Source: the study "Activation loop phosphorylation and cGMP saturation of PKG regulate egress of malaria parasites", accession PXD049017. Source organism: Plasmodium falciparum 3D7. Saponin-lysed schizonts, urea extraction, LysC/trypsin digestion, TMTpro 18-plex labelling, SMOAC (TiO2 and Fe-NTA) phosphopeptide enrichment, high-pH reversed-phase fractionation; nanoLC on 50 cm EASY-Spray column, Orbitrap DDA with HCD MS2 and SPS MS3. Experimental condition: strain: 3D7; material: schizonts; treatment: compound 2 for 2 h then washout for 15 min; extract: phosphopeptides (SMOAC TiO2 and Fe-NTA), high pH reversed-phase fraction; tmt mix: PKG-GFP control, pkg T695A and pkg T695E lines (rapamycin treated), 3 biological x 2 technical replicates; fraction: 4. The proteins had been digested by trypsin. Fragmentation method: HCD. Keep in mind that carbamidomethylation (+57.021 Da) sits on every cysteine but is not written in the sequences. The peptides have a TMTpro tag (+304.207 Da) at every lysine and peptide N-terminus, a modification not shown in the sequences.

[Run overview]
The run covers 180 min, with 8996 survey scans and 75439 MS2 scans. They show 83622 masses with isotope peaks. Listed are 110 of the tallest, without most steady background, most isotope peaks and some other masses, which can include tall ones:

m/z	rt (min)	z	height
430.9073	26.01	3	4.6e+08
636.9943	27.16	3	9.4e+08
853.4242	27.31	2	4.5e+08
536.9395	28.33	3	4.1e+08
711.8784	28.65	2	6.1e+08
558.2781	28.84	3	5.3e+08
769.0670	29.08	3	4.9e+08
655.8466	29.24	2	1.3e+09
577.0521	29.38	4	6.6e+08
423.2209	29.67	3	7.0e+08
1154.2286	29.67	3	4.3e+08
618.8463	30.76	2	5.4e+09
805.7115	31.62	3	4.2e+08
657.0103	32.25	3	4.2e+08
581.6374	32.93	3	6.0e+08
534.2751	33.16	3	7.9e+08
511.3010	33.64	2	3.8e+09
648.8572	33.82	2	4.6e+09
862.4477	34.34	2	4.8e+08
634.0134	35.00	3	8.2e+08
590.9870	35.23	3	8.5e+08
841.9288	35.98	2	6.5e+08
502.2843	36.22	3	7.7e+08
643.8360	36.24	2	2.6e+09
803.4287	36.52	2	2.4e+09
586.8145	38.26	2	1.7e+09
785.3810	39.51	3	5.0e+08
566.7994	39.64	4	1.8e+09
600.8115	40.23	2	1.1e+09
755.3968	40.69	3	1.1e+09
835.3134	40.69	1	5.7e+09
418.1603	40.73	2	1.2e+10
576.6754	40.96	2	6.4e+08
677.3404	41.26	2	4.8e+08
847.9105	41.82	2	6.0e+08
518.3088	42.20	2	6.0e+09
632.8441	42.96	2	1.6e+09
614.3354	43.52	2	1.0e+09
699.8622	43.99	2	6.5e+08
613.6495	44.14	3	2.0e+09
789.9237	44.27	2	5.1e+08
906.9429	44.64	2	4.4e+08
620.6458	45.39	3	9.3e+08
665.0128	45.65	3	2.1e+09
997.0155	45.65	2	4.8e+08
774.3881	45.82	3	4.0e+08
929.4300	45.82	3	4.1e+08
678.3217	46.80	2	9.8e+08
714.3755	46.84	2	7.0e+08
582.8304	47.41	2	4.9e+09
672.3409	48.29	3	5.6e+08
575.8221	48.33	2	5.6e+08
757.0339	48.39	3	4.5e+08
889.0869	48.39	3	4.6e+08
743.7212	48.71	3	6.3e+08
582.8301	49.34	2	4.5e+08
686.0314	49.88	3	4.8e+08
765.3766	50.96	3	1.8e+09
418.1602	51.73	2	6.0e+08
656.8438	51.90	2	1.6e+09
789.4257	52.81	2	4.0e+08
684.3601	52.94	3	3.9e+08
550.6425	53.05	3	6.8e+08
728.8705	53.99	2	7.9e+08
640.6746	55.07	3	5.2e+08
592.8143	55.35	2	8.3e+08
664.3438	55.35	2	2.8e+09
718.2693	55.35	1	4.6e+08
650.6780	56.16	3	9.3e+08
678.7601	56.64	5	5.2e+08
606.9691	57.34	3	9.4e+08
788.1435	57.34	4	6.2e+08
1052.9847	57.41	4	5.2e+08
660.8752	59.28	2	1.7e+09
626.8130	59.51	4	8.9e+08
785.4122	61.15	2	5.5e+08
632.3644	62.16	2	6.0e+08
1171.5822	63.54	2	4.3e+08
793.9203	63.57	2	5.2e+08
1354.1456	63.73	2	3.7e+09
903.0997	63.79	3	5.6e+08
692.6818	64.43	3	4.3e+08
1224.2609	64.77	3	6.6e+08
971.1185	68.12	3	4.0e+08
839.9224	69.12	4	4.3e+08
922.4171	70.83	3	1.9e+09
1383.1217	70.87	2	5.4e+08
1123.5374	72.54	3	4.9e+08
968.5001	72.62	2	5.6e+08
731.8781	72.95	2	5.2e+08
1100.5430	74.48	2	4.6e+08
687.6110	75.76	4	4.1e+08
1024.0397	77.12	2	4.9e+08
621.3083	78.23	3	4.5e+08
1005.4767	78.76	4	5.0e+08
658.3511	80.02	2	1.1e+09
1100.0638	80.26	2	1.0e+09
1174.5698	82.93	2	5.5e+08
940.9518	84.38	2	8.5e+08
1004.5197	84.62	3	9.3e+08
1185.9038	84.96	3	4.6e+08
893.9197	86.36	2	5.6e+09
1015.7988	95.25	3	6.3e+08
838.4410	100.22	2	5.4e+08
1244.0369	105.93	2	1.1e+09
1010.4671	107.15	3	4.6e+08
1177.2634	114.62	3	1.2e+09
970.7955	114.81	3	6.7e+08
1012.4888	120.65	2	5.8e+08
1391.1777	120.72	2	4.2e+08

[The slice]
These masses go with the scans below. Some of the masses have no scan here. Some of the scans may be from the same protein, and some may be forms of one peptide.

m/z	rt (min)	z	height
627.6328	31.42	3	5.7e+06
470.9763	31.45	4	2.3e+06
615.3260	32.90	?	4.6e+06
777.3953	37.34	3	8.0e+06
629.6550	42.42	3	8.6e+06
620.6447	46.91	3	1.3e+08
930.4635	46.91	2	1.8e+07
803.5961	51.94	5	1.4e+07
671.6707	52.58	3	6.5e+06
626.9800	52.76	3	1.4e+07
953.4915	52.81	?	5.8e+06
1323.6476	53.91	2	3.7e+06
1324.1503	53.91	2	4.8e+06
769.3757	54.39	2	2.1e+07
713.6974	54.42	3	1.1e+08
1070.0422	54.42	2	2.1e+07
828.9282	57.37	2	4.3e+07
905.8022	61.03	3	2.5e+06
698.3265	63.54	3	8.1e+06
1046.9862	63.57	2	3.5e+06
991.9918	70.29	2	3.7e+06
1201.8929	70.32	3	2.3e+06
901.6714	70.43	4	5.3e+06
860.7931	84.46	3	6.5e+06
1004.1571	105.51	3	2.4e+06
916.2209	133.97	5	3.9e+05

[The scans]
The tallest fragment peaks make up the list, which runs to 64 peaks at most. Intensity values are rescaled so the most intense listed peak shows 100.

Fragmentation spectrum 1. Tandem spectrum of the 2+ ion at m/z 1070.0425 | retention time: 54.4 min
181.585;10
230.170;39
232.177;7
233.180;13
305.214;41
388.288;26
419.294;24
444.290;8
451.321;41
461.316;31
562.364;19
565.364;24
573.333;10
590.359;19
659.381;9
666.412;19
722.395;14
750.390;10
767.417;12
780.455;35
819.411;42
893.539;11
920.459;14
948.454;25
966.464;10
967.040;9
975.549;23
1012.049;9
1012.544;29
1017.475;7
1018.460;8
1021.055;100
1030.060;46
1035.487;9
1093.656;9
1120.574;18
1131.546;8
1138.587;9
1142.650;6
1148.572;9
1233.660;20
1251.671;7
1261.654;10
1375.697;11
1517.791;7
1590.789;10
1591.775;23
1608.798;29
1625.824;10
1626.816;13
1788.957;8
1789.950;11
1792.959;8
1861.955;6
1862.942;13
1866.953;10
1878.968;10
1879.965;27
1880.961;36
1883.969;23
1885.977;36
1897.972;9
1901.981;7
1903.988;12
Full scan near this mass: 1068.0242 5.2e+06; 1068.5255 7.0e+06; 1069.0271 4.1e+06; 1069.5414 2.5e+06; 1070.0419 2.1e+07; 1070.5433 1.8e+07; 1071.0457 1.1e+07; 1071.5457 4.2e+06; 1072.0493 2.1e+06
Peak assignments: 305.214 (cleaved tag), 451.321 (y1), 461.316 (b1), 562.364 (a2), 565.364 (y2), 573.333 (b2-NH3), 590.359 (b2), 666.412 (y3), 722.395 (a3), 750.390 (b3), 780.455 (y4), 819.411 (b4-H3PO4), 893.539 (y5), 948.454 (b5-H3PO4), 1021.055 (p-H3PO4²⁺), 1035.487 (b6-H3PO4), 1093.656 (y7), 1148.572 (b7-H3PO4), 1261.654 (b8-H3PO4), 1375.697 (b9-H3PO4), 1590.789 (b11-H3PO4)
Potential peptides:
- RECS[+79.9663]ESLINTNK (more likely than not)
- RECSES[+79.9663]LINTNK (less likely)
Localization is not certain.

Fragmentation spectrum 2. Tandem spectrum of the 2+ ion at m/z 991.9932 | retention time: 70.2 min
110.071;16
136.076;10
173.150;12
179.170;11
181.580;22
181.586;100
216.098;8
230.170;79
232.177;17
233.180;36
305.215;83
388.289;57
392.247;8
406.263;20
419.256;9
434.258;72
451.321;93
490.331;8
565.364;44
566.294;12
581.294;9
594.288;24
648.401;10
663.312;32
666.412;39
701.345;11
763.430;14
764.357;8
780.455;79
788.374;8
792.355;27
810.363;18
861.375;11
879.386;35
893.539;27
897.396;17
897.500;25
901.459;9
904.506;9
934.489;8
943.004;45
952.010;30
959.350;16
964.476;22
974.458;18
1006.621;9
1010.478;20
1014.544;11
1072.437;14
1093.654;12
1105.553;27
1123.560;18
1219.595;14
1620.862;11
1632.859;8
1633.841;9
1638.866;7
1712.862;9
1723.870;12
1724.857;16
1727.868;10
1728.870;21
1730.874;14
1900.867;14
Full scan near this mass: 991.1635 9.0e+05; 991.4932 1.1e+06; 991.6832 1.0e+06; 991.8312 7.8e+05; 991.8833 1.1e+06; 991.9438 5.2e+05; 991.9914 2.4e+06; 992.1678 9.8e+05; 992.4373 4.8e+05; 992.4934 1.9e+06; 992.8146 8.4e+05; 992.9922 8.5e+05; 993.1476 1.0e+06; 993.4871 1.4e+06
Peak assignments: 216.098 (internal NT), 305.215 (cleaved tag), 406.263 (a1), 434.258 (b1), 451.321 (y1), 565.364 (y2), 566.294 (a2), 594.288 (b2), 648.401 (y3-H2O), 663.312 (b3-H3PO4), 666.412 (y3), 763.430 (y4-NH3), 780.455 (y4), 792.355 (b4-H3PO4), 879.386 (b5-H3PO4), 893.539 (y5), 943.004 (p-H3PO4²⁺), 959.350 (b5-H2O), 1006.621 (y6), 1072.437 (b6-H2O), 1093.654 (y7), 1105.553 (b7-H3PO4), 1219.595 (b8-H3PO4)
Potential peptides:
- ECS[+79.9663]ESLINTNK (almost certain)

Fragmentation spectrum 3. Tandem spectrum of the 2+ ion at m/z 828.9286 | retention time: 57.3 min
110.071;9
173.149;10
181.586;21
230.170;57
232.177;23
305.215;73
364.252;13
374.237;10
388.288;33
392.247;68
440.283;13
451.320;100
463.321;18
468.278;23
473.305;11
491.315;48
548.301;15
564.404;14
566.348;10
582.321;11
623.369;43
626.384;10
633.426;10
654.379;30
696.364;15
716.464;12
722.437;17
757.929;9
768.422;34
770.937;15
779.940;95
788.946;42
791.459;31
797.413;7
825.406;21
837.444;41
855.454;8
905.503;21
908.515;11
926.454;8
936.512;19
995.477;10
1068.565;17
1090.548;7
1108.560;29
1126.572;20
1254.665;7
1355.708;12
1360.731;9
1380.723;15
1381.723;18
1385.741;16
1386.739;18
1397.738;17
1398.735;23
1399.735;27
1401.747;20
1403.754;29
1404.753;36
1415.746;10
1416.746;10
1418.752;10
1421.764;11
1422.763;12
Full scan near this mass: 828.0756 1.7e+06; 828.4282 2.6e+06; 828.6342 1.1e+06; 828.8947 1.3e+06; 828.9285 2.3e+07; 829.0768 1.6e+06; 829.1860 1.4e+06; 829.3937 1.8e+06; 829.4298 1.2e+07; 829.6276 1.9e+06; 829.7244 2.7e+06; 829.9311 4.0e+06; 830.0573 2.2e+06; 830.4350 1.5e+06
Peak assignments: 305.215 (cleaved tag), 364.252 (a1), 392.247 (b1), 451.320 (y1), 463.321 (a2), 473.305 (b2-H2O), 491.315 (b2), 566.348 (y2), 623.369 (y3), 626.384 (a3), 654.379 (b3), 722.437 (y4), 768.422 (b4), 779.940 (p-H3PO4²⁺), 791.459 (y5-H3PO4), 837.444 (b5-H3PO4), 905.503 (y6-H3PO4), 936.512 (b6-H3PO4), 1068.565 (y7-H3PO4), 1108.560 (b8-H3PO4)
Potential peptides:
- SVYNS[+79.9663]VGDK (almost certain)

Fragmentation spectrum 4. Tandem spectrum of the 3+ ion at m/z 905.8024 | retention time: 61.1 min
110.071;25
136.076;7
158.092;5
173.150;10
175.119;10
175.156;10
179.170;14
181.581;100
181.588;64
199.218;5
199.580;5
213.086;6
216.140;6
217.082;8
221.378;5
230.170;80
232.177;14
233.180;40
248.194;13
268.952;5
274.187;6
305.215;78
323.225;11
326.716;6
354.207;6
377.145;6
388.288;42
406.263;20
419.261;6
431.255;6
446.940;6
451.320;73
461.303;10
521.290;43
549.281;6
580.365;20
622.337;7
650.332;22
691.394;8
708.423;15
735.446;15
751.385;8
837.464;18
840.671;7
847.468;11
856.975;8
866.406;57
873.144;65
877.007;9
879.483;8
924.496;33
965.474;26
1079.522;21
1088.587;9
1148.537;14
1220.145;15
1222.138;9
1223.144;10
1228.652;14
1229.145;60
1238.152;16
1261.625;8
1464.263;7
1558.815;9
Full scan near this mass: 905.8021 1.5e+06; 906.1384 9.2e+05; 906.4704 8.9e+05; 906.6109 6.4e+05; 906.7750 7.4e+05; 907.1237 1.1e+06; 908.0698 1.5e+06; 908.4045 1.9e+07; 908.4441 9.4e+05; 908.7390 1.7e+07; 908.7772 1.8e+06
Peak assignments: 305.215 (cleaved tag), 406.263 (b1), 451.320 (y1), 521.290 (b2), 580.365 (y2), 622.337 (a3), 650.332 (b3), 691.394 (y3-NH3), 708.423 (y3), 735.446 (y7²⁺), 751.385 (b4), 837.464 (y4), 847.468 (b10-H3PO4²⁺), 866.406 (b5), 873.144 (p-H3PO4³⁺), 924.496 (y5), 965.474 (b6), 1079.522 (b7), 1148.537 (b8-H3PO4), 1261.625 (b9-H3PO4)
Potential peptides:
- TDETDVNS[+79.9663]LKSEQEK (almost certain)

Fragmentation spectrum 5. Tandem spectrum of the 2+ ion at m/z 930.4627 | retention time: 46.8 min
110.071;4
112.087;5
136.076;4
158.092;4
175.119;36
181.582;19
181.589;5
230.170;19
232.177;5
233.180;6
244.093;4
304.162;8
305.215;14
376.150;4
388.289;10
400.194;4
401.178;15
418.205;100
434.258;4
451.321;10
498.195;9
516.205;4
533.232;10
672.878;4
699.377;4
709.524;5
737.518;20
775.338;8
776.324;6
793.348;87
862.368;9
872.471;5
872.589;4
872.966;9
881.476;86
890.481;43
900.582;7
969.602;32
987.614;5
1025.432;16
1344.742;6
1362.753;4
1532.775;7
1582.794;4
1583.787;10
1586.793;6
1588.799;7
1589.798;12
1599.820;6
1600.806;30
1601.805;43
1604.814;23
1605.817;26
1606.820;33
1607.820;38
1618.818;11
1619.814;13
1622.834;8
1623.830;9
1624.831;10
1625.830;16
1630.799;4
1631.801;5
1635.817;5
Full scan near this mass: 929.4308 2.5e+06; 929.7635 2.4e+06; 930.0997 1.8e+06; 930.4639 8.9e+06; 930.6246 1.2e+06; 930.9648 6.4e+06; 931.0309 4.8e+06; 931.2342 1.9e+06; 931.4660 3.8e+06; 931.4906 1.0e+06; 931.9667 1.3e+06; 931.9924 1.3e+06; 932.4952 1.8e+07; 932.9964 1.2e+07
Peak assignments: 112.087 (Imm-R-NH3), 136.076 (Imm-Y), 158.092 (y1-NH3), 175.119 (y1), 244.093 (internal NE), 304.162 (y2), 305.215 (cleaved tag), 376.150 (internal PYD), 400.194 (y3-H2O), 401.178 (y3-NH3), 418.205 (y3), 516.205 (y4-NH3), 533.232 (y4), 672.878 (b6-H3PO4²⁺), 709.524 (a1), 737.518 (b1), 775.338 (y6-H2O), 776.324 (y6-NH3), 793.348 (y6), 862.368 (y7-H3PO4), 872.589 (a2), 881.476 (p-H3PO4²⁺), 900.582 (b2), 969.602 (b3-H3PO4), 1025.432 (y8-H3PO4), 1344.742 (b6-H3PO4)
Potential peptides:
- KYS[+79.9663]PYDNER (almost certain)

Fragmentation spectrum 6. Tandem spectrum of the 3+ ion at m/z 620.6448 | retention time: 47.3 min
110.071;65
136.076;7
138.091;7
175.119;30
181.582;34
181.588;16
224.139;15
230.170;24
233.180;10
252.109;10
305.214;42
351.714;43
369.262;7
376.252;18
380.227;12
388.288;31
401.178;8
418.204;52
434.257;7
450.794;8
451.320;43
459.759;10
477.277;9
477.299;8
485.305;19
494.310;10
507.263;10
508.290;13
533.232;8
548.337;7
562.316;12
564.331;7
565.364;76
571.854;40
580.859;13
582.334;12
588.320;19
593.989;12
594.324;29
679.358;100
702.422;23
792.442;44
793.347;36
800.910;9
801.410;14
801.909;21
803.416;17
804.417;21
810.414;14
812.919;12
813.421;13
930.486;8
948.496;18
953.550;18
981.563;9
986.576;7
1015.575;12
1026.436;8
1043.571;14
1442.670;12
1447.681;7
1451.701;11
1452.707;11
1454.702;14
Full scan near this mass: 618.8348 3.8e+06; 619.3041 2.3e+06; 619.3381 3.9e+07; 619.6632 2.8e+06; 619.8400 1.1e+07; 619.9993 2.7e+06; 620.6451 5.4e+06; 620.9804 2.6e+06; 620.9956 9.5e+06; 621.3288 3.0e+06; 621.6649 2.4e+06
Same neutral mass as scan 5, at another charge and at about the same time. Shared peaks include that scan's y1, y3, y4 and y6.
Peak assignments: 136.076 (Imm-Y), 175.119 (y1), 305.214 (cleaved tag), 369.262 (b1²⁺), 401.178 (y3-NH3), 418.204 (y3), 450.794 (b2²⁺), 485.305 (b3-H3PO4²⁺), 533.232 (y4), 793.347 (y6)
Potential peptides:
- KYS[+79.9663]PYDNER (highly likely)

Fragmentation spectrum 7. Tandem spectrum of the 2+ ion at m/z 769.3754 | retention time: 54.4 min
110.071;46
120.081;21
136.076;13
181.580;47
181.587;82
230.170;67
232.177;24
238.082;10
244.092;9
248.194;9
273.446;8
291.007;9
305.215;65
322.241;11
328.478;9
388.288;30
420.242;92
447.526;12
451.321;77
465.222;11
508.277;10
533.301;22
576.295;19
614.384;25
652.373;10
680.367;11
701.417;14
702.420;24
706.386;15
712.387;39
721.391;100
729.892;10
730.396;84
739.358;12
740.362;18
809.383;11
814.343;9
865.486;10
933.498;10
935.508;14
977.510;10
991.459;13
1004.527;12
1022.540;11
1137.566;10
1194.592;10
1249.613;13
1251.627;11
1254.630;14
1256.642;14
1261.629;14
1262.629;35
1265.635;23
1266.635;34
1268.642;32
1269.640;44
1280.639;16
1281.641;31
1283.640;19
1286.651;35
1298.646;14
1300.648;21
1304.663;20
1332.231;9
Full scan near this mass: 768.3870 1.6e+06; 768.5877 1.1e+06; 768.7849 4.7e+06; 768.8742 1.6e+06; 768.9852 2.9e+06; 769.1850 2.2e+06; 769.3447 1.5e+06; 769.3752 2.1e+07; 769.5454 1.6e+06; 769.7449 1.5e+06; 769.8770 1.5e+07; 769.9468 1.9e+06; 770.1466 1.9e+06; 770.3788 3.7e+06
Peak assignments: 136.076 (Imm-Y), 305.215 (cleaved tag), 420.242 (b1), 451.321 (y1), 576.295 (b3-H3PO4), 614.384 (y2), 701.417 (y3), 739.358 (b4-H3PO4), 933.498 (y5-H3PO4)
Potential peptides:
- DSS[+79.9663]YSYK (more likely than not)
- DS[+79.9663]SYSYK (less likely)
Localization is not certain.

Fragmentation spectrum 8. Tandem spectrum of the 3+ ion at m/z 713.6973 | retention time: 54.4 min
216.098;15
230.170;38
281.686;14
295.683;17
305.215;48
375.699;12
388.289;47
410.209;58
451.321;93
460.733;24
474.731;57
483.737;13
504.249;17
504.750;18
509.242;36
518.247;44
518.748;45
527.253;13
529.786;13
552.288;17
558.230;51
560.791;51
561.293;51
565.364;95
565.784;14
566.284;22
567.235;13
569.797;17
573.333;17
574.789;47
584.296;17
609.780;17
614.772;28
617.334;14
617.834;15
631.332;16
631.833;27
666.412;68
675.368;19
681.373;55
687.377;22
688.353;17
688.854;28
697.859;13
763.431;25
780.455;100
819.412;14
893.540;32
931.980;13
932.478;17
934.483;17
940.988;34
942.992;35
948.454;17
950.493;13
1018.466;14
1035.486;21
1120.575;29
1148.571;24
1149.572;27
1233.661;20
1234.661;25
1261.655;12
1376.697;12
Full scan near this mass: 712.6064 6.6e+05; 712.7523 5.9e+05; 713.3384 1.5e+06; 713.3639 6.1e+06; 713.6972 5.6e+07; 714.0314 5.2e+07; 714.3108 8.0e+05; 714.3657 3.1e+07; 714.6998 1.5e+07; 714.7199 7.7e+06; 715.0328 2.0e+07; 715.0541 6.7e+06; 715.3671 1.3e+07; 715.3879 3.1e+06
Relative to scan 2, the neutral mass is about 156.10 Da heavier. The peaks in common include scan 2's y1, y2, y3, y4 and y5.
Peak assignments: 216.098 (internal NT), 295.683 (b2²⁺), 305.215 (cleaved tag), 375.699 (b3²⁺), 410.209 (b4-H3PO4²⁺), 451.321 (y1), 474.731 (b5-H3PO4²⁺), 518.247 (b6-H3PO4²⁺), 518.748 (b6-H3PO4²⁺ iso1), 558.230 (b6-H2O²⁺), 565.364 (y2), 567.235 (b6²⁺), 573.333 (b2-NH3), 574.789 (b7-H3PO4²⁺), 614.772 (b7-H2O²⁺), 631.332 (b8-H3PO4²⁺), 666.412 (y3), 688.353 (b9-H3PO4²⁺), 688.854 (b9-H3PO4²⁺ iso1), 763.431 (y4-NH3), 780.455 (y4), 819.412 (b4-H3PO4), 893.540 (y5), 948.454 (b5-H3PO4), 1035.486 (b6-H3PO4), 1148.571 (b7-H3PO4), 1149.572 (b7-H3PO4 iso1), 1261.655 (b8-H3PO4)
Potential peptides:
- RECS[+79.9663]ESLINTNK (highly likely)

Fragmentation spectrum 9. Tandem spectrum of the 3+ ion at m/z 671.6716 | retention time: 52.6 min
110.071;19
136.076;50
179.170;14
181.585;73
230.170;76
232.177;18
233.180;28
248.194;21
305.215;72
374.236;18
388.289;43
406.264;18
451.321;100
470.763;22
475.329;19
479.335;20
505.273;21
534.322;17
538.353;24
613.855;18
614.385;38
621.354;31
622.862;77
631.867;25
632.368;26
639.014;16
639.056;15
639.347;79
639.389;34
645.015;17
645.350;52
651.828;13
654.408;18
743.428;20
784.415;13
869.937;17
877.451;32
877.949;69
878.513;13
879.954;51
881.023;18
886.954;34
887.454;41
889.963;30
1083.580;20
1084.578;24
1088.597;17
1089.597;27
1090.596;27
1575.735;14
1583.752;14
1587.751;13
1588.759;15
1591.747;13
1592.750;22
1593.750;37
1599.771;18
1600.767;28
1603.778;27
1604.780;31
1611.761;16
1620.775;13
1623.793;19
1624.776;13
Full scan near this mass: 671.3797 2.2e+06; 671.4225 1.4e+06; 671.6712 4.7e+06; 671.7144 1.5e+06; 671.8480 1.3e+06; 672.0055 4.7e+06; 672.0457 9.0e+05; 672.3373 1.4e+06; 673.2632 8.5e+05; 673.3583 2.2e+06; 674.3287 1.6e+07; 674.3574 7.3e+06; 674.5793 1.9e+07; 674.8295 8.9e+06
Peak assignments: 136.076 (Imm-Y), 305.215 (cleaved tag), 406.264 (b1), 451.321 (y1), 470.763 (b5²⁺), 505.273 (b6-H3PO4²⁺), 534.322 (b2), 614.385 (y2), 621.354 (b3), 639.014 (p-H3PO4³⁺), 743.428 (y3), 784.415 (b4)
Potential peptides:
- TQSYRS[+79.9663]YEYK (highly likely)
- TQSYRSY[+79.9663]EYK (less likely)
Localization is not certain.

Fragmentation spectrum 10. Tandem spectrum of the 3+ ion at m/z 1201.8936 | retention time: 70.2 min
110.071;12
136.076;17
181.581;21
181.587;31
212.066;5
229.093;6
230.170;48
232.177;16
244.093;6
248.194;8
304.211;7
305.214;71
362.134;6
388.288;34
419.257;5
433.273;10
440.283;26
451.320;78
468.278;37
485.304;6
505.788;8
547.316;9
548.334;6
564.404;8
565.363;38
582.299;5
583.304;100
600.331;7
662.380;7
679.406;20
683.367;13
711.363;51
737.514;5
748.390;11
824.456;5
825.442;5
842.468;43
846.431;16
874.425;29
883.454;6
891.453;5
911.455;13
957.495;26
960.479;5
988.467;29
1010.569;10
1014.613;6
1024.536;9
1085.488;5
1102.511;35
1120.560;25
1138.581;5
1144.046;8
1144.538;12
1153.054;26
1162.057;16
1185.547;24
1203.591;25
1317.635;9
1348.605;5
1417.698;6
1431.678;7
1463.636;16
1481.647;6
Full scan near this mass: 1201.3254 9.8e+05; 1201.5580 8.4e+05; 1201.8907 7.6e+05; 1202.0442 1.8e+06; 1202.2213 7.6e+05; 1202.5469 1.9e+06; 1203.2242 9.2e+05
Peak assignments: 110.071 (Imm-H), 136.076 (Imm-Y), 305.214 (cleaved tag), 433.273 (b1), 451.320 (y1), 505.788 (y6-H3PO4²⁺), 547.316 (b2), 748.390 (b4), 883.454 (a5), 911.455 (b5), 1010.569 (y6-H3PO4), 1024.536 (b6), 1120.560 (b7-H2O), 1138.581 (b7), 1417.698 (y9-H3PO4)
Potential peptides:
- QNSNYINNINDEHDIYEDNYS[+79.9663]RGK (highly likely)

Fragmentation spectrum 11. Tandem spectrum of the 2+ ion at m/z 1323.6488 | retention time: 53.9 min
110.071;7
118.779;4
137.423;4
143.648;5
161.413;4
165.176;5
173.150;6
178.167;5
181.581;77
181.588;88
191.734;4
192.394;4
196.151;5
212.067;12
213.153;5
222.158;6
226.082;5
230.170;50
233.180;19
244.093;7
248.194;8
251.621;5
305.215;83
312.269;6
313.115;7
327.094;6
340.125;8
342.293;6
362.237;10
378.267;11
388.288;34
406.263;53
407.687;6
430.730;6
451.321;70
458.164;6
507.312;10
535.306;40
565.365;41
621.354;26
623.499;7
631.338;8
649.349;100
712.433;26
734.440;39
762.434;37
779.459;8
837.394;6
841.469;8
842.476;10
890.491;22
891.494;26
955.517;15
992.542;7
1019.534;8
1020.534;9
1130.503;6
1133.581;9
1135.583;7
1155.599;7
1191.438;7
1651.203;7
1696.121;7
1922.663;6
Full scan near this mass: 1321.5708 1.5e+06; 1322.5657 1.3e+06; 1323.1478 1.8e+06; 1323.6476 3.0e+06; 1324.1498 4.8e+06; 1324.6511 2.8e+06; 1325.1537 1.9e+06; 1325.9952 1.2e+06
Peak assignments: 226.082 (internal EN-H2O), 244.093 (internal EN), 305.215 (cleaved tag), 378.267 (a1), 406.263 (b1), 451.321 (y1), 458.164 (internal NNND), 507.312 (a2), 535.306 (b2), 565.365 (y2), 621.354 (a3), 631.338 (b3-H2O), 649.349 (b3), 712.433 (y3), 734.440 (a4), 762.434 (b4), 841.469 (y4), 890.491 (b5), 955.517 (y5), 1019.534 (b6), 1020.534 (b6 iso1), 1133.581 (b7)
Potential peptides:
- TENIQENNNDTNNEFNK (almost certain)

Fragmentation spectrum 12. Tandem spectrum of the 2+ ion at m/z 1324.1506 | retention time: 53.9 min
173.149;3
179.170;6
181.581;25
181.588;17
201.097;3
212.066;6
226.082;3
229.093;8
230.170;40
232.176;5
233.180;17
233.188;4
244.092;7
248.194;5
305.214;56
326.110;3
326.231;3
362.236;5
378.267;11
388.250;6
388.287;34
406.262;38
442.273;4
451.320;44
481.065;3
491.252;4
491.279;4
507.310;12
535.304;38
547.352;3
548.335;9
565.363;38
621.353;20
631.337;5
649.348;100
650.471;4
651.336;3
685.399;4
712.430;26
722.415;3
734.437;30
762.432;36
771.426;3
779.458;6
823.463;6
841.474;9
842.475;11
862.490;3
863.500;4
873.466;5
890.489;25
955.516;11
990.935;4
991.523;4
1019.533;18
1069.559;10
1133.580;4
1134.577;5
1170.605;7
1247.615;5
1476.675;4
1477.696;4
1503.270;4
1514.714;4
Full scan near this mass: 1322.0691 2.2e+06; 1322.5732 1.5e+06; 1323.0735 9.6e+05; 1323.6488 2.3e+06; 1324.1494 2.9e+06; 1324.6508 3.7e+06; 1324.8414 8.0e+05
Peak assignments: 201.097 (internal NN-CO), 226.082 (internal EN-H2O), 229.093 (internal NN), 244.092 (internal EN), 305.214 (cleaved tag), 378.267 (a1), 406.262 (b1), 451.320 (y1), 507.310 (a2), 535.304 (b2), 547.352 (y2-H2O), 548.335 (y2-NH3), 565.363 (y2), 621.353 (a3), 631.337 (b3-H2O), 649.348 (b3), 712.430 (y3), 734.437 (a4), 762.432 (b4), 823.463 (y4-H2O), 841.474 (y4), 842.475 (y4 iso1), 862.490 (a5), 863.500 (a5 iso1), 873.466 (b5-NH3), 890.489 (b5), 955.516 (y5), 1019.533 (b6), 1069.559 (y6), 1133.580 (b7), 1134.577 (b7 iso1), 1170.605 (y7), 1247.615 (b8), 1476.675 (b10)
Potential peptides:
- TENIQENNNDTNNEFNK via the M+1 peak (highly likely)

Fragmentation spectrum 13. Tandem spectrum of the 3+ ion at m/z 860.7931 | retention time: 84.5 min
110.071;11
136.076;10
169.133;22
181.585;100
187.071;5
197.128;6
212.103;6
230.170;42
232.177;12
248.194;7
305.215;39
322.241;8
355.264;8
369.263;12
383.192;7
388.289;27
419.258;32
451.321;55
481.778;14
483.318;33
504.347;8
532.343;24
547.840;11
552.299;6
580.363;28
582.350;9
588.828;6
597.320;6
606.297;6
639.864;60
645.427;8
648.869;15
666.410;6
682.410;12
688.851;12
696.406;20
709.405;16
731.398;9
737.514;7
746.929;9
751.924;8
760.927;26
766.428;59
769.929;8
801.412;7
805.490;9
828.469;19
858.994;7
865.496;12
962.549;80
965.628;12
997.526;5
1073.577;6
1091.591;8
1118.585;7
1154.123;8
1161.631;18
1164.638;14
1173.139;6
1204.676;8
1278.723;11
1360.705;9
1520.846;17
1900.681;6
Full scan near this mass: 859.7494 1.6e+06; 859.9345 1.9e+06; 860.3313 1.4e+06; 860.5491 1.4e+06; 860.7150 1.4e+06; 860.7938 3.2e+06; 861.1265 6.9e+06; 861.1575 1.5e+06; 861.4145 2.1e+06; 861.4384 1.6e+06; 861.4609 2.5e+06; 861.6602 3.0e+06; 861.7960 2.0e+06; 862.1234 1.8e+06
Peak assignments: 169.133 (internal PV-CO), 187.071 (internal GE), 197.128 (internal PV), 305.215 (cleaved tag), 369.263 (b1²⁺), 383.192 (internal EPVG), 451.321 (y1), 481.778 (y6²⁺), 483.318 (b3²⁺), 547.840 (b4²⁺), 580.363 (y2), 582.350 (b5-H3PO4²⁺), 639.864 (b6-H3PO4²⁺), 688.851 (b6²⁺), 696.406 (b7-H3PO4²⁺), 709.405 (y3), 737.514 (b1), 760.927 (b8-H3PO4²⁺), 766.428 (y4), 858.994 (b10-H3PO4²⁺), 865.496 (y5), 962.549 (y6), 965.628 (b3), 1073.577 (y7-H2O), 1091.591 (y7), 1204.676 (y8), 1278.723 (b6-H3PO4), 1520.846 (b8-H3PO4)
Potential peptides:
- KIDES[+79.9663]DIEPVGEEK (almost certain)

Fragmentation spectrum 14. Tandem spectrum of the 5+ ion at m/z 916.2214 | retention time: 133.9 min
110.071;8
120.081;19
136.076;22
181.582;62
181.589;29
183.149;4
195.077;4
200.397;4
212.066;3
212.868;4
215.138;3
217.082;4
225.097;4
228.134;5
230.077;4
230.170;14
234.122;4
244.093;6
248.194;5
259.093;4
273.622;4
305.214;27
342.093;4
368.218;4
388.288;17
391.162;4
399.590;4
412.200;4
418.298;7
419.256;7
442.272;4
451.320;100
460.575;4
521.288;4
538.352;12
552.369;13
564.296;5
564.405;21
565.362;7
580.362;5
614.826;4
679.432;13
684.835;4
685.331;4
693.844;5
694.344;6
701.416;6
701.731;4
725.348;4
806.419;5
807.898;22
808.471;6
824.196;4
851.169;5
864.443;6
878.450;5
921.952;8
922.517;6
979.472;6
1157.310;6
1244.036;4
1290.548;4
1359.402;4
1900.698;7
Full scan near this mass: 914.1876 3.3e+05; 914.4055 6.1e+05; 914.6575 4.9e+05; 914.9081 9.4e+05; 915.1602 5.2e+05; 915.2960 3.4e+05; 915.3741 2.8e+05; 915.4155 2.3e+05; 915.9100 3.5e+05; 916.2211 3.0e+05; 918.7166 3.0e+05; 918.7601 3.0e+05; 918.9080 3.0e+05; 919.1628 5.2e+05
Peak assignments: -
Potential peptides: unknown

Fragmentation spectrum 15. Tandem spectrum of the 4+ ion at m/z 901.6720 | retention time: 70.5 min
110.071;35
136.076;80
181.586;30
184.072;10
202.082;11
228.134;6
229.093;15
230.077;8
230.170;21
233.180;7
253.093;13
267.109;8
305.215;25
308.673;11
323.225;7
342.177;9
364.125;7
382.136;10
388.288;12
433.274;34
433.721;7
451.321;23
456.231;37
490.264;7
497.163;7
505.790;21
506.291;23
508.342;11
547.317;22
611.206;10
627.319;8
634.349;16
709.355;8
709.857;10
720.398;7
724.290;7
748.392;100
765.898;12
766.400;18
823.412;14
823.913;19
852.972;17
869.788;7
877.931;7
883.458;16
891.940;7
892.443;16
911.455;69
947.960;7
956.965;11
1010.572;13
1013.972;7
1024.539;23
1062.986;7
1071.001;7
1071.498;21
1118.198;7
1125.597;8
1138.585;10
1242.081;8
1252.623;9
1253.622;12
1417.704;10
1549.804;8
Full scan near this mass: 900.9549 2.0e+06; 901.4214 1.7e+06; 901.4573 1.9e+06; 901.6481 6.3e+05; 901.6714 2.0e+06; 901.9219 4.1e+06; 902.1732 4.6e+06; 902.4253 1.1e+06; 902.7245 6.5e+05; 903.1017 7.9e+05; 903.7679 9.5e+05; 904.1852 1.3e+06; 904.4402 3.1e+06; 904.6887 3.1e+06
Same neutral mass as scan 10, in a different charge state and at about the same time. Shared peaks include scan 10's b1, b2, b4, b5, b6, b7 and y1.
Peak assignments: 110.071 (Imm-H), 136.076 (Imm-Y), 184.072 (internal NS-H2O), 202.082 (internal NS), 228.134 (internal IN), 229.093 (internal NN), 230.077 (internal ND), 253.093 (internal HD), 267.109 (internal EH), 305.215 (cleaved tag), 342.177 (internal INN), 364.125 (internal DEH-H2O), 382.136 (internal DEH), 433.274 (b1), 451.321 (y1), 497.163 (internal DEHD), 505.790 (y6-H3PO4²⁺), 506.291 (y6-H3PO4²⁺ iso1), 508.342 (y2), 547.317 (b2), 634.349 (b3), 709.355 (y9-H3PO4²⁺), 709.857 (y9-H3PO4²⁺ iso1), 720.398 (a4), 748.392 (b4), 765.898 (y10-H3PO4²⁺), 766.400 (y10-H3PO4²⁺ iso1), 823.412 (y11-H3PO4²⁺), 823.913 (y11-H3PO4²⁺ iso1), 883.458 (a5), 891.940 (y12-H3PO4²⁺), 911.455 (b5), 1010.572 (y6-H3PO4), 1013.972 (y14-H3PO4²⁺), 1024.539 (b6), 1071.001 (y15-H3PO4²⁺), 1125.597 (y7-H3PO4), 1138.585 (b7), 1252.623 (b8), 1253.622 (b8 iso1), 1417.704 (y9-H3PO4)
Potential peptides:
- QNSNYINNINDEHDIYEDNYS[+79.9663]RGK (almost certain)

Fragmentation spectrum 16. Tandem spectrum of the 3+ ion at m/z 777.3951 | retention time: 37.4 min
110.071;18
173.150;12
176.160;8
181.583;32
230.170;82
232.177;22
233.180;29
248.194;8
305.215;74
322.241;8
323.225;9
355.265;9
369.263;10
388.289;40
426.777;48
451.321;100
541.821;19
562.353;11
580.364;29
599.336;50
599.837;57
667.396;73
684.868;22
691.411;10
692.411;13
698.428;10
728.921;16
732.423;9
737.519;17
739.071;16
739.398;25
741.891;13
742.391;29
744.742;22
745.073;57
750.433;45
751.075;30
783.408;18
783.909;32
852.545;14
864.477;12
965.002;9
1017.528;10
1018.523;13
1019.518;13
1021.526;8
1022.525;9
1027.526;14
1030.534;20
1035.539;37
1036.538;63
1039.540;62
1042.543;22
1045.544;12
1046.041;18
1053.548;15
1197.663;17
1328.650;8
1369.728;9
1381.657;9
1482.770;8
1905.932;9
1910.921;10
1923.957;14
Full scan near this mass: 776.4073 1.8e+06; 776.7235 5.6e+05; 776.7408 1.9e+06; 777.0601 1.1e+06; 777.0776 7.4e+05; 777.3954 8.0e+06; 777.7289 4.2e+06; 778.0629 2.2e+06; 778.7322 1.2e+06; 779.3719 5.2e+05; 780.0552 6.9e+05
Peak assignments: 305.215 (cleaved tag), 369.263 (b1²⁺), 426.777 (b2²⁺), 451.321 (y1), 541.821 (b4²⁺), 562.353 (y2-H2O), 580.364 (y2), 599.336 (b5²⁺), 599.837 (b5²⁺ iso1), 667.396 (y3), 684.868 (b7²⁺), 737.519 (b1), 741.891 (b8²⁺), 744.742 (p-H3PO4³⁺), 750.433 (y4-H3PO4), 783.408 (b9-H3PO4²⁺), 783.909 (b9-H3PO4²⁺ iso1), 852.545 (b2), 864.477 (y5-H3PO4), 1035.539 (y7-H3PO4), 1197.663 (b5), 1482.770 (b8)
Potential peptides:
- KDTEDGNNT[+79.9663]SEK (almost certain)

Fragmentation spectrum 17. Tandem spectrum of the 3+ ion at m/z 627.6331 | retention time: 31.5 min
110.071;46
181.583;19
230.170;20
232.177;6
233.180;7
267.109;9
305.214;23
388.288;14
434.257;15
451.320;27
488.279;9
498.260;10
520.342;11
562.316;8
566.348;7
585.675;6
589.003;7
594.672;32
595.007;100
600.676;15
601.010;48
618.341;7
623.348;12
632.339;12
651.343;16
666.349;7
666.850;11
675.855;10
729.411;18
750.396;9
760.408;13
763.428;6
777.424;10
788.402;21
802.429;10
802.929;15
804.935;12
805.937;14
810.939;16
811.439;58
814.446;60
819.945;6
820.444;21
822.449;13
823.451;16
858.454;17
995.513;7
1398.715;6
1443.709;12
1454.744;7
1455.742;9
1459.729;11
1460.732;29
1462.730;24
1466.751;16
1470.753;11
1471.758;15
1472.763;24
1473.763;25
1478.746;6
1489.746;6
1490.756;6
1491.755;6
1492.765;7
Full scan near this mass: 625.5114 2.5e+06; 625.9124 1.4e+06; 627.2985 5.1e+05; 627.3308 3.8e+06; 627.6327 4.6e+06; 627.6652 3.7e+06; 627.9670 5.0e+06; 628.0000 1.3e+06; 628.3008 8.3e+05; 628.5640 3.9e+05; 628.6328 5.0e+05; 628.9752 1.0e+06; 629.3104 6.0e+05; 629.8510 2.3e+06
Peak assignments: 110.071 (Imm-H), 305.214 (cleaved tag), 451.320 (y1), 488.279 (b2-H3PO4), 498.260 (y5²⁺), 566.348 (y2), 651.343 (b3-H3PO4), 729.411 (y3), 788.402 (b4-H3PO4), 858.454 (y4), 995.513 (y5)
Potential peptides:
- S[+79.9663]NYHHEYDK (almost certain)

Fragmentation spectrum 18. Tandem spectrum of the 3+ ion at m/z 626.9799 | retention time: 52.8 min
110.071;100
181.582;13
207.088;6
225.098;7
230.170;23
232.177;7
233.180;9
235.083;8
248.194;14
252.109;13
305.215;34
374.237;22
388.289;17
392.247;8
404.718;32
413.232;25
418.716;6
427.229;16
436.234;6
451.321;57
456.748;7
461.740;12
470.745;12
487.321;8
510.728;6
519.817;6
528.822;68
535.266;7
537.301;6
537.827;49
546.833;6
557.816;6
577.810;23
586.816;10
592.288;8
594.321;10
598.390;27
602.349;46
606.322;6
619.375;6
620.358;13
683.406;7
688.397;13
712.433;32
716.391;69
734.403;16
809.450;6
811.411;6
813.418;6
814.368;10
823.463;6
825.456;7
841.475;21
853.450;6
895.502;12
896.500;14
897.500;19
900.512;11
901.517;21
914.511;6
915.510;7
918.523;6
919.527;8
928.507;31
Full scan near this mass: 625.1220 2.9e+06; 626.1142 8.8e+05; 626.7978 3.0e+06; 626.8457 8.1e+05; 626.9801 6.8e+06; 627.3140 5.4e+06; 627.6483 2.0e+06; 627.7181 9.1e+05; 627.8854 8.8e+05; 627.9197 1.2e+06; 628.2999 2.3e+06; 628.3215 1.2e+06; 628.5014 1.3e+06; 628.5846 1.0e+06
Peak assignments: 110.071 (Imm-H), 207.088 (internal HS-H2O), 225.098 (internal HS), 252.109 (internal NH), 305.215 (cleaved tag), 427.229 (b5-H3PO4²⁺), 451.321 (y1), 470.745 (b6-H3PO4²⁺), 487.321 (b2-H3PO4), 510.728 (b6-H2O²⁺), 535.266 (b7-H3PO4²⁺), 592.288 (b8-H3PO4²⁺), 594.321 (p-H3PO4³⁺), 598.390 (y2), 602.349 (b3-H3PO4), 712.433 (y3), 716.391 (b4-H3PO4), 814.368 (b4), 823.463 (y4-H2O), 841.475 (y4), 853.450 (b5-H3PO4), 928.507 (y5)
Potential peptides:
- S[+79.9663]LDNHSENFK (almost certain)

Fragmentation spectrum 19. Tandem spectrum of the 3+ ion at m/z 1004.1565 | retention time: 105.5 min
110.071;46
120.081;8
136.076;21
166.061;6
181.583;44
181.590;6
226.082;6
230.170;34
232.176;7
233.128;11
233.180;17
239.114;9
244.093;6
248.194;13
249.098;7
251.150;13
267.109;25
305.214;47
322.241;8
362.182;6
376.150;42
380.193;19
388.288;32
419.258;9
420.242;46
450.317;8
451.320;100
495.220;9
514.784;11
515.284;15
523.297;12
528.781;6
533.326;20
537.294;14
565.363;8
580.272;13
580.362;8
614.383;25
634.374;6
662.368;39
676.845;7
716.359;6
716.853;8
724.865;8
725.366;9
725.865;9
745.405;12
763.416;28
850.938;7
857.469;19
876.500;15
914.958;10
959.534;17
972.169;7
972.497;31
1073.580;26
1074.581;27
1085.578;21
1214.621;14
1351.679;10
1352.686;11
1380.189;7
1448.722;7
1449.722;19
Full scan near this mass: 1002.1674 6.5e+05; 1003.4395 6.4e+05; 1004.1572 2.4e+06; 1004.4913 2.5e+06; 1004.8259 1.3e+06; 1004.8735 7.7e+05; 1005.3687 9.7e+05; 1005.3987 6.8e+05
Peak assignments: 110.071 (Imm-H), 136.076 (Imm-Y), 226.082 (internal NE-H2O), 239.114 (internal HE-CO), 244.093 (internal NE), 249.098 (internal HE-H2O), 251.150 (internal IH), 267.109 (internal HE), 305.214 (cleaved tag), 362.182 (internal IHE-H2O), 376.150 (internal PYD), 380.193 (internal IHE), 420.242 (b1), 451.320 (y1), 495.220 (internal DIHE), 533.326 (b2), 614.383 (y2), 634.374 (a3), 662.368 (b3), 745.405 (b4-H2O), 763.416 (b4), 857.469 (y4), 876.500 (b5), 959.534 (b6-H3PO4), 972.497 (y5), 1073.580 (b7-H3PO4), 1074.581 (b7-H3PO4 iso1), 1085.578 (y6), 1214.621 (y7), 1351.679 (y8), 1352.686 (y8 iso1), 1448.722 (b10-H3PO4)
Potential peptides:
- DIETLT[+79.9663]NPYDIHEIDNEYK (almost certain)

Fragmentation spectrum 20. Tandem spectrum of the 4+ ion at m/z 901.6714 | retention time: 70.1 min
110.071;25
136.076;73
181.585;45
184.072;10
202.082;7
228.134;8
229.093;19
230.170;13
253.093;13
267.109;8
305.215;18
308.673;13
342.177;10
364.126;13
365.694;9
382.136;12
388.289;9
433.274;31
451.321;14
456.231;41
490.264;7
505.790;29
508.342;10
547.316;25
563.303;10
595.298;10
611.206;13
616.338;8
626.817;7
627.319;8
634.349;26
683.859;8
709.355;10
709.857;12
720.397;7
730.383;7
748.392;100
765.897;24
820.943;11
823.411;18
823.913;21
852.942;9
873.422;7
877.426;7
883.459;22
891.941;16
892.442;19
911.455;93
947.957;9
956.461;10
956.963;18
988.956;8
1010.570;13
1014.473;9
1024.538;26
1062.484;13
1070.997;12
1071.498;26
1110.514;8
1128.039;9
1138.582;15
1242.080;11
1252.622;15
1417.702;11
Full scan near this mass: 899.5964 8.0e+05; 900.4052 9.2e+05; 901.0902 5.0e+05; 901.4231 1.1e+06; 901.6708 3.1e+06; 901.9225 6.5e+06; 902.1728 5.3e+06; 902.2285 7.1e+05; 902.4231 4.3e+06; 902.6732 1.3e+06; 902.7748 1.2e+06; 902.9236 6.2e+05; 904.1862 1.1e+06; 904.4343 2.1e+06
The same precursor as scan 15 and at about the same time. Recurring here: scan 15's b3, b4, b5, b6, b7, b8, y1 and y2.
Peak assignments: 110.071 (Imm-H), 136.076 (Imm-Y), 184.072 (internal NS-H2O), 202.082 (internal NS), 228.134 (internal IN), 229.093 (internal NN), 253.093 (internal HD), 267.109 (internal EH), 305.215 (cleaved tag), 342.177 (internal INN), 364.126 (internal DEH-H2O), 382.136 (internal DEH), 433.274 (b1), 451.321 (y1), 505.790 (y6-H3PO4²⁺), 508.342 (y2), 547.316 (b2), 563.303 (y7-H3PO4²⁺), 616.338 (b3-H2O), 634.349 (b3), 709.355 (y9-H3PO4²⁺), 709.857 (y9-H3PO4²⁺ iso1), 720.397 (a4), 730.383 (b4-H2O), 748.392 (b4), 765.897 (y10-H3PO4²⁺), 823.411 (y11-H3PO4²⁺), 823.913 (y11-H3PO4²⁺ iso1), 883.459 (a5), 891.941 (y12-H3PO4²⁺), 892.442 (y12-H3PO4²⁺ iso1), 911.455 (b5), 956.461 (y13-H3PO4²⁺), 956.963 (y13-H3PO4²⁺ iso1), 1010.570 (y6-H3PO4), 1024.538 (b6), 1070.997 (y15-H3PO4²⁺), 1071.498 (y15-H3PO4²⁺ iso1), 1138.582 (b7), 1252.622 (b8), 1417.702 (y9-H3PO4)
Potential peptides:
- QNSNYINNINDEHDIYEDNYS[+79.9663]RGK (almost certain)

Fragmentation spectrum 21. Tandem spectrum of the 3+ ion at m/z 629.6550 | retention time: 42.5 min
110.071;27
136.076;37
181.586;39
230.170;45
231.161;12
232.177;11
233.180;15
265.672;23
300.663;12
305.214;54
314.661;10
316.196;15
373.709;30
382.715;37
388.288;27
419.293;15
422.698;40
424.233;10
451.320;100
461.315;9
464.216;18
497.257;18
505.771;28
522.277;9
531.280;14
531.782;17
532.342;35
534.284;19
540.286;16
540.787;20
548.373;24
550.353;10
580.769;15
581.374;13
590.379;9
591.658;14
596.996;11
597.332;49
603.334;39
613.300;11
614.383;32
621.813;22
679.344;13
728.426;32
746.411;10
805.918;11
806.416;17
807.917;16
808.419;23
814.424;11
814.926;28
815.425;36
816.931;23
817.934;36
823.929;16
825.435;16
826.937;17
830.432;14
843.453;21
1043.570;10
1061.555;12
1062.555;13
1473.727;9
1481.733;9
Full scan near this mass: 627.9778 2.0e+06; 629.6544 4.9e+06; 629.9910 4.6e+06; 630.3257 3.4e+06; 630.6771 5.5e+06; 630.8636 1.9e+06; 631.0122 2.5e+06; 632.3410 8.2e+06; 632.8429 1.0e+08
Peak assignments: 136.076 (Imm-Y), 231.161 (b1²⁺), 265.672 (b2-H3PO4²⁺), 305.214 (cleaved tag), 314.661 (b2²⁺), 316.196 (b3-H3PO4²⁺), 373.709 (b4-H3PO4²⁺), 422.698 (b4²⁺), 424.233 (b5-H3PO4²⁺), 451.320 (y1), 461.315 (b1), 464.216 (b5-H2O²⁺), 531.280 (b7-H3PO4²⁺), 531.782 (b7-H3PO4²⁺ iso1), 596.996 (p-H3PO4³⁺), 614.383 (y2), 621.813 (y8-NH3²⁺), 728.426 (y3), 746.411 (b4-H3PO4), 825.435 (y4-H2O), 843.453 (y4), 1043.570 (y6), 1061.555 (b7-H3PO4), 1062.555 (b7-H3PO4 iso1)
Potential peptides:
- RS[+79.9663]TDTVDNYK (almost certain)

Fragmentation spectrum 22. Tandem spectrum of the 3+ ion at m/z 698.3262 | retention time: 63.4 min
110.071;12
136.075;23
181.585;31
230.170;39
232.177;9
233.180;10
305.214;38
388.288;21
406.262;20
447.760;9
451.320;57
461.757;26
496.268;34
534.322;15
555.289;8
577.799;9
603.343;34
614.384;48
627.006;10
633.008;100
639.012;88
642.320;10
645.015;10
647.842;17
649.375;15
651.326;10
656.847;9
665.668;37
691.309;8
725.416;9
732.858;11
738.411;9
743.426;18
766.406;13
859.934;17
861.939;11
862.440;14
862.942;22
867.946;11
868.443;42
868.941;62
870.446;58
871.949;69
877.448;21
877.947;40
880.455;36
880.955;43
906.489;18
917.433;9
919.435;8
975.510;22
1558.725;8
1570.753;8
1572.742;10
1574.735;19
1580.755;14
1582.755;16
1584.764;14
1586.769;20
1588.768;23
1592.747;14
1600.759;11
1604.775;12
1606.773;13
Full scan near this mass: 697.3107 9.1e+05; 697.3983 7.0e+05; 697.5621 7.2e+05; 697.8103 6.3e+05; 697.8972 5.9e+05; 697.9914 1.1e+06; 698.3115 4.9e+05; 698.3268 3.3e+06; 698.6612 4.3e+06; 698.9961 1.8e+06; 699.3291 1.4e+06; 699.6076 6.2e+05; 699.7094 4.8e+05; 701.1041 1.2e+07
Against scan 9, this peptide measures about 79.96 Da heavier. Recurring here: that scan's b1, b2, y1, y2 and y3.
Peak assignments: 136.075 (Imm-Y), 305.214 (cleaved tag), 406.262 (b1), 451.320 (y1), 461.757 (b5-H3PO4²⁺), 534.322 (b2), 603.343 (b3-H3PO4), 614.384 (y2), 647.842 (y7-H3PO4²⁺), 665.668 (p-H3PO4³⁺), 691.309 (b8-H3PO4²⁺), 725.416 (y3-H2O), 743.426 (y3), 766.406 (b4-H3PO4), 906.489 (y4), 975.510 (y5-H3PO4)
Potential peptides:
- TQS[+79.9663]YRS[+79.9663]YEYK (almost certain)

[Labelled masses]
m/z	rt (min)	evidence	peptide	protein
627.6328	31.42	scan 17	S[+79.9663]NYHHEYDK	Uncharacterized protein (Q8I2S2)
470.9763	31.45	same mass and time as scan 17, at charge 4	S[+79.9663]NYHHEYDK	Uncharacterized protein (Q8I2S2)
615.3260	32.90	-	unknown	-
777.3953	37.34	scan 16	KDTEDGNNT[+79.9663]SEK	CCR4-NOT transcription complex subunit 1, putative (Q8IIW4)
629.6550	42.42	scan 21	RS[+79.9663]TDTVDNYK	Uncharacterized protein (Q8I2S2)
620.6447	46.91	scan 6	KYS[+79.9663]PYDNER	Uncharacterized protein (Q8I2S2)
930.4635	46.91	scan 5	KYS[+79.9663]PYDNER	Uncharacterized protein (Q8I2S2)
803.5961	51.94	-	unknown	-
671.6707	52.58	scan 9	TQSYRS[+79.9663]YEYK (site uncertain)	Uncharacterized protein (Q8I2S2)
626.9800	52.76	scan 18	S[+79.9663]LDNHSENFK	CCR4-NOT transcription complex subunit 1, putative (Q8IIW4)
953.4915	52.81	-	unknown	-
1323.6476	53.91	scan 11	TENIQENNNDTNNEFNK	CCR4-NOT transcription complex subunit 1, putative (Q8IIW4)
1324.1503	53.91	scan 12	TENIQENNNDTNNEFNK via the M+1 peak	CCR4-NOT transcription complex subunit 1, putative (Q8IIW4)
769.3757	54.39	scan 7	DSS[+79.9663]YSYK (site uncertain)	Uncharacterized protein (Q8I2S2)
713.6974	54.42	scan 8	RECS[+79.9663]ESLINTNK	CCR4-NOT transcription complex subunit 1, putative (Q8IIW4)
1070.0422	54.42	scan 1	RECS[+79.9663]ESLINTNK (site uncertain)	CCR4-NOT transcription complex subunit 1, putative (Q8IIW4)
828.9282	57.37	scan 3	SVYNS[+79.9663]VGDK	Uncharacterized protein (Q8I2S2)
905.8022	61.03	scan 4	TDETDVNS[+79.9663]LKSEQEK	CCR4-NOT transcription complex subunit 1, putative (Q8IIW4)
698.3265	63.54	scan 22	TQS[+79.9663]YRS[+79.9663]YEYK	Uncharacterized protein (Q8I2S2)
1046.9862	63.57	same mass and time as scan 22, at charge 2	TQS[+79.9663]YRS[+79.9663]YEYK	Uncharacterized protein (Q8I2S2)
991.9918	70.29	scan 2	ECS[+79.9663]ESLINTNK	CCR4-NOT transcription complex subunit 1, putative (Q8IIW4)
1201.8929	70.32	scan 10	QNSNYINNINDEHDIYEDNYS[+79.9663]RGK	Uncharacterized protein (Q8I2S2)
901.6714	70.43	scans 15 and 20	QNSNYINNINDEHDIYEDNYS[+79.9663]RGK	Uncharacterized protein (Q8I2S2)
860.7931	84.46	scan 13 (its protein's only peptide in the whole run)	KIDES[+79.9663]DIEPVGEEK	Mitochondrial carrier protein, putative (Q8I364) (rests on one peptide)
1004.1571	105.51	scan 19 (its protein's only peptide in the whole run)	DIETLT[+79.9663]NPYDIHEIDNEYK	DNA repair protein RAD14, putative (A0A143ZWE7) (rests on one peptide)
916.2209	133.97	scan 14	unknown	-

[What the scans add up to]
- Scans 1, 2, 4, 8, 11, 12, 16 and 18: 6 peptides of CCR4-NOT transcription complex subunit 1, putative (PF3D7_1103800, Q8IIW4). These scans cover residues 1924-1945, 2282-2308 and 2340-2356 of its 3371 residues.
- Scans 3, 5, 6, 7, 9, 10, 15, 17, 20, 21 and 22: 7 peptides of Uncharacterized protein (PF3D7_0923400, Q8I2S2). These scans cover residues 48-81, 120-126, 187-195, 322-331, 347-355 and 468-476 of its 1104 residues.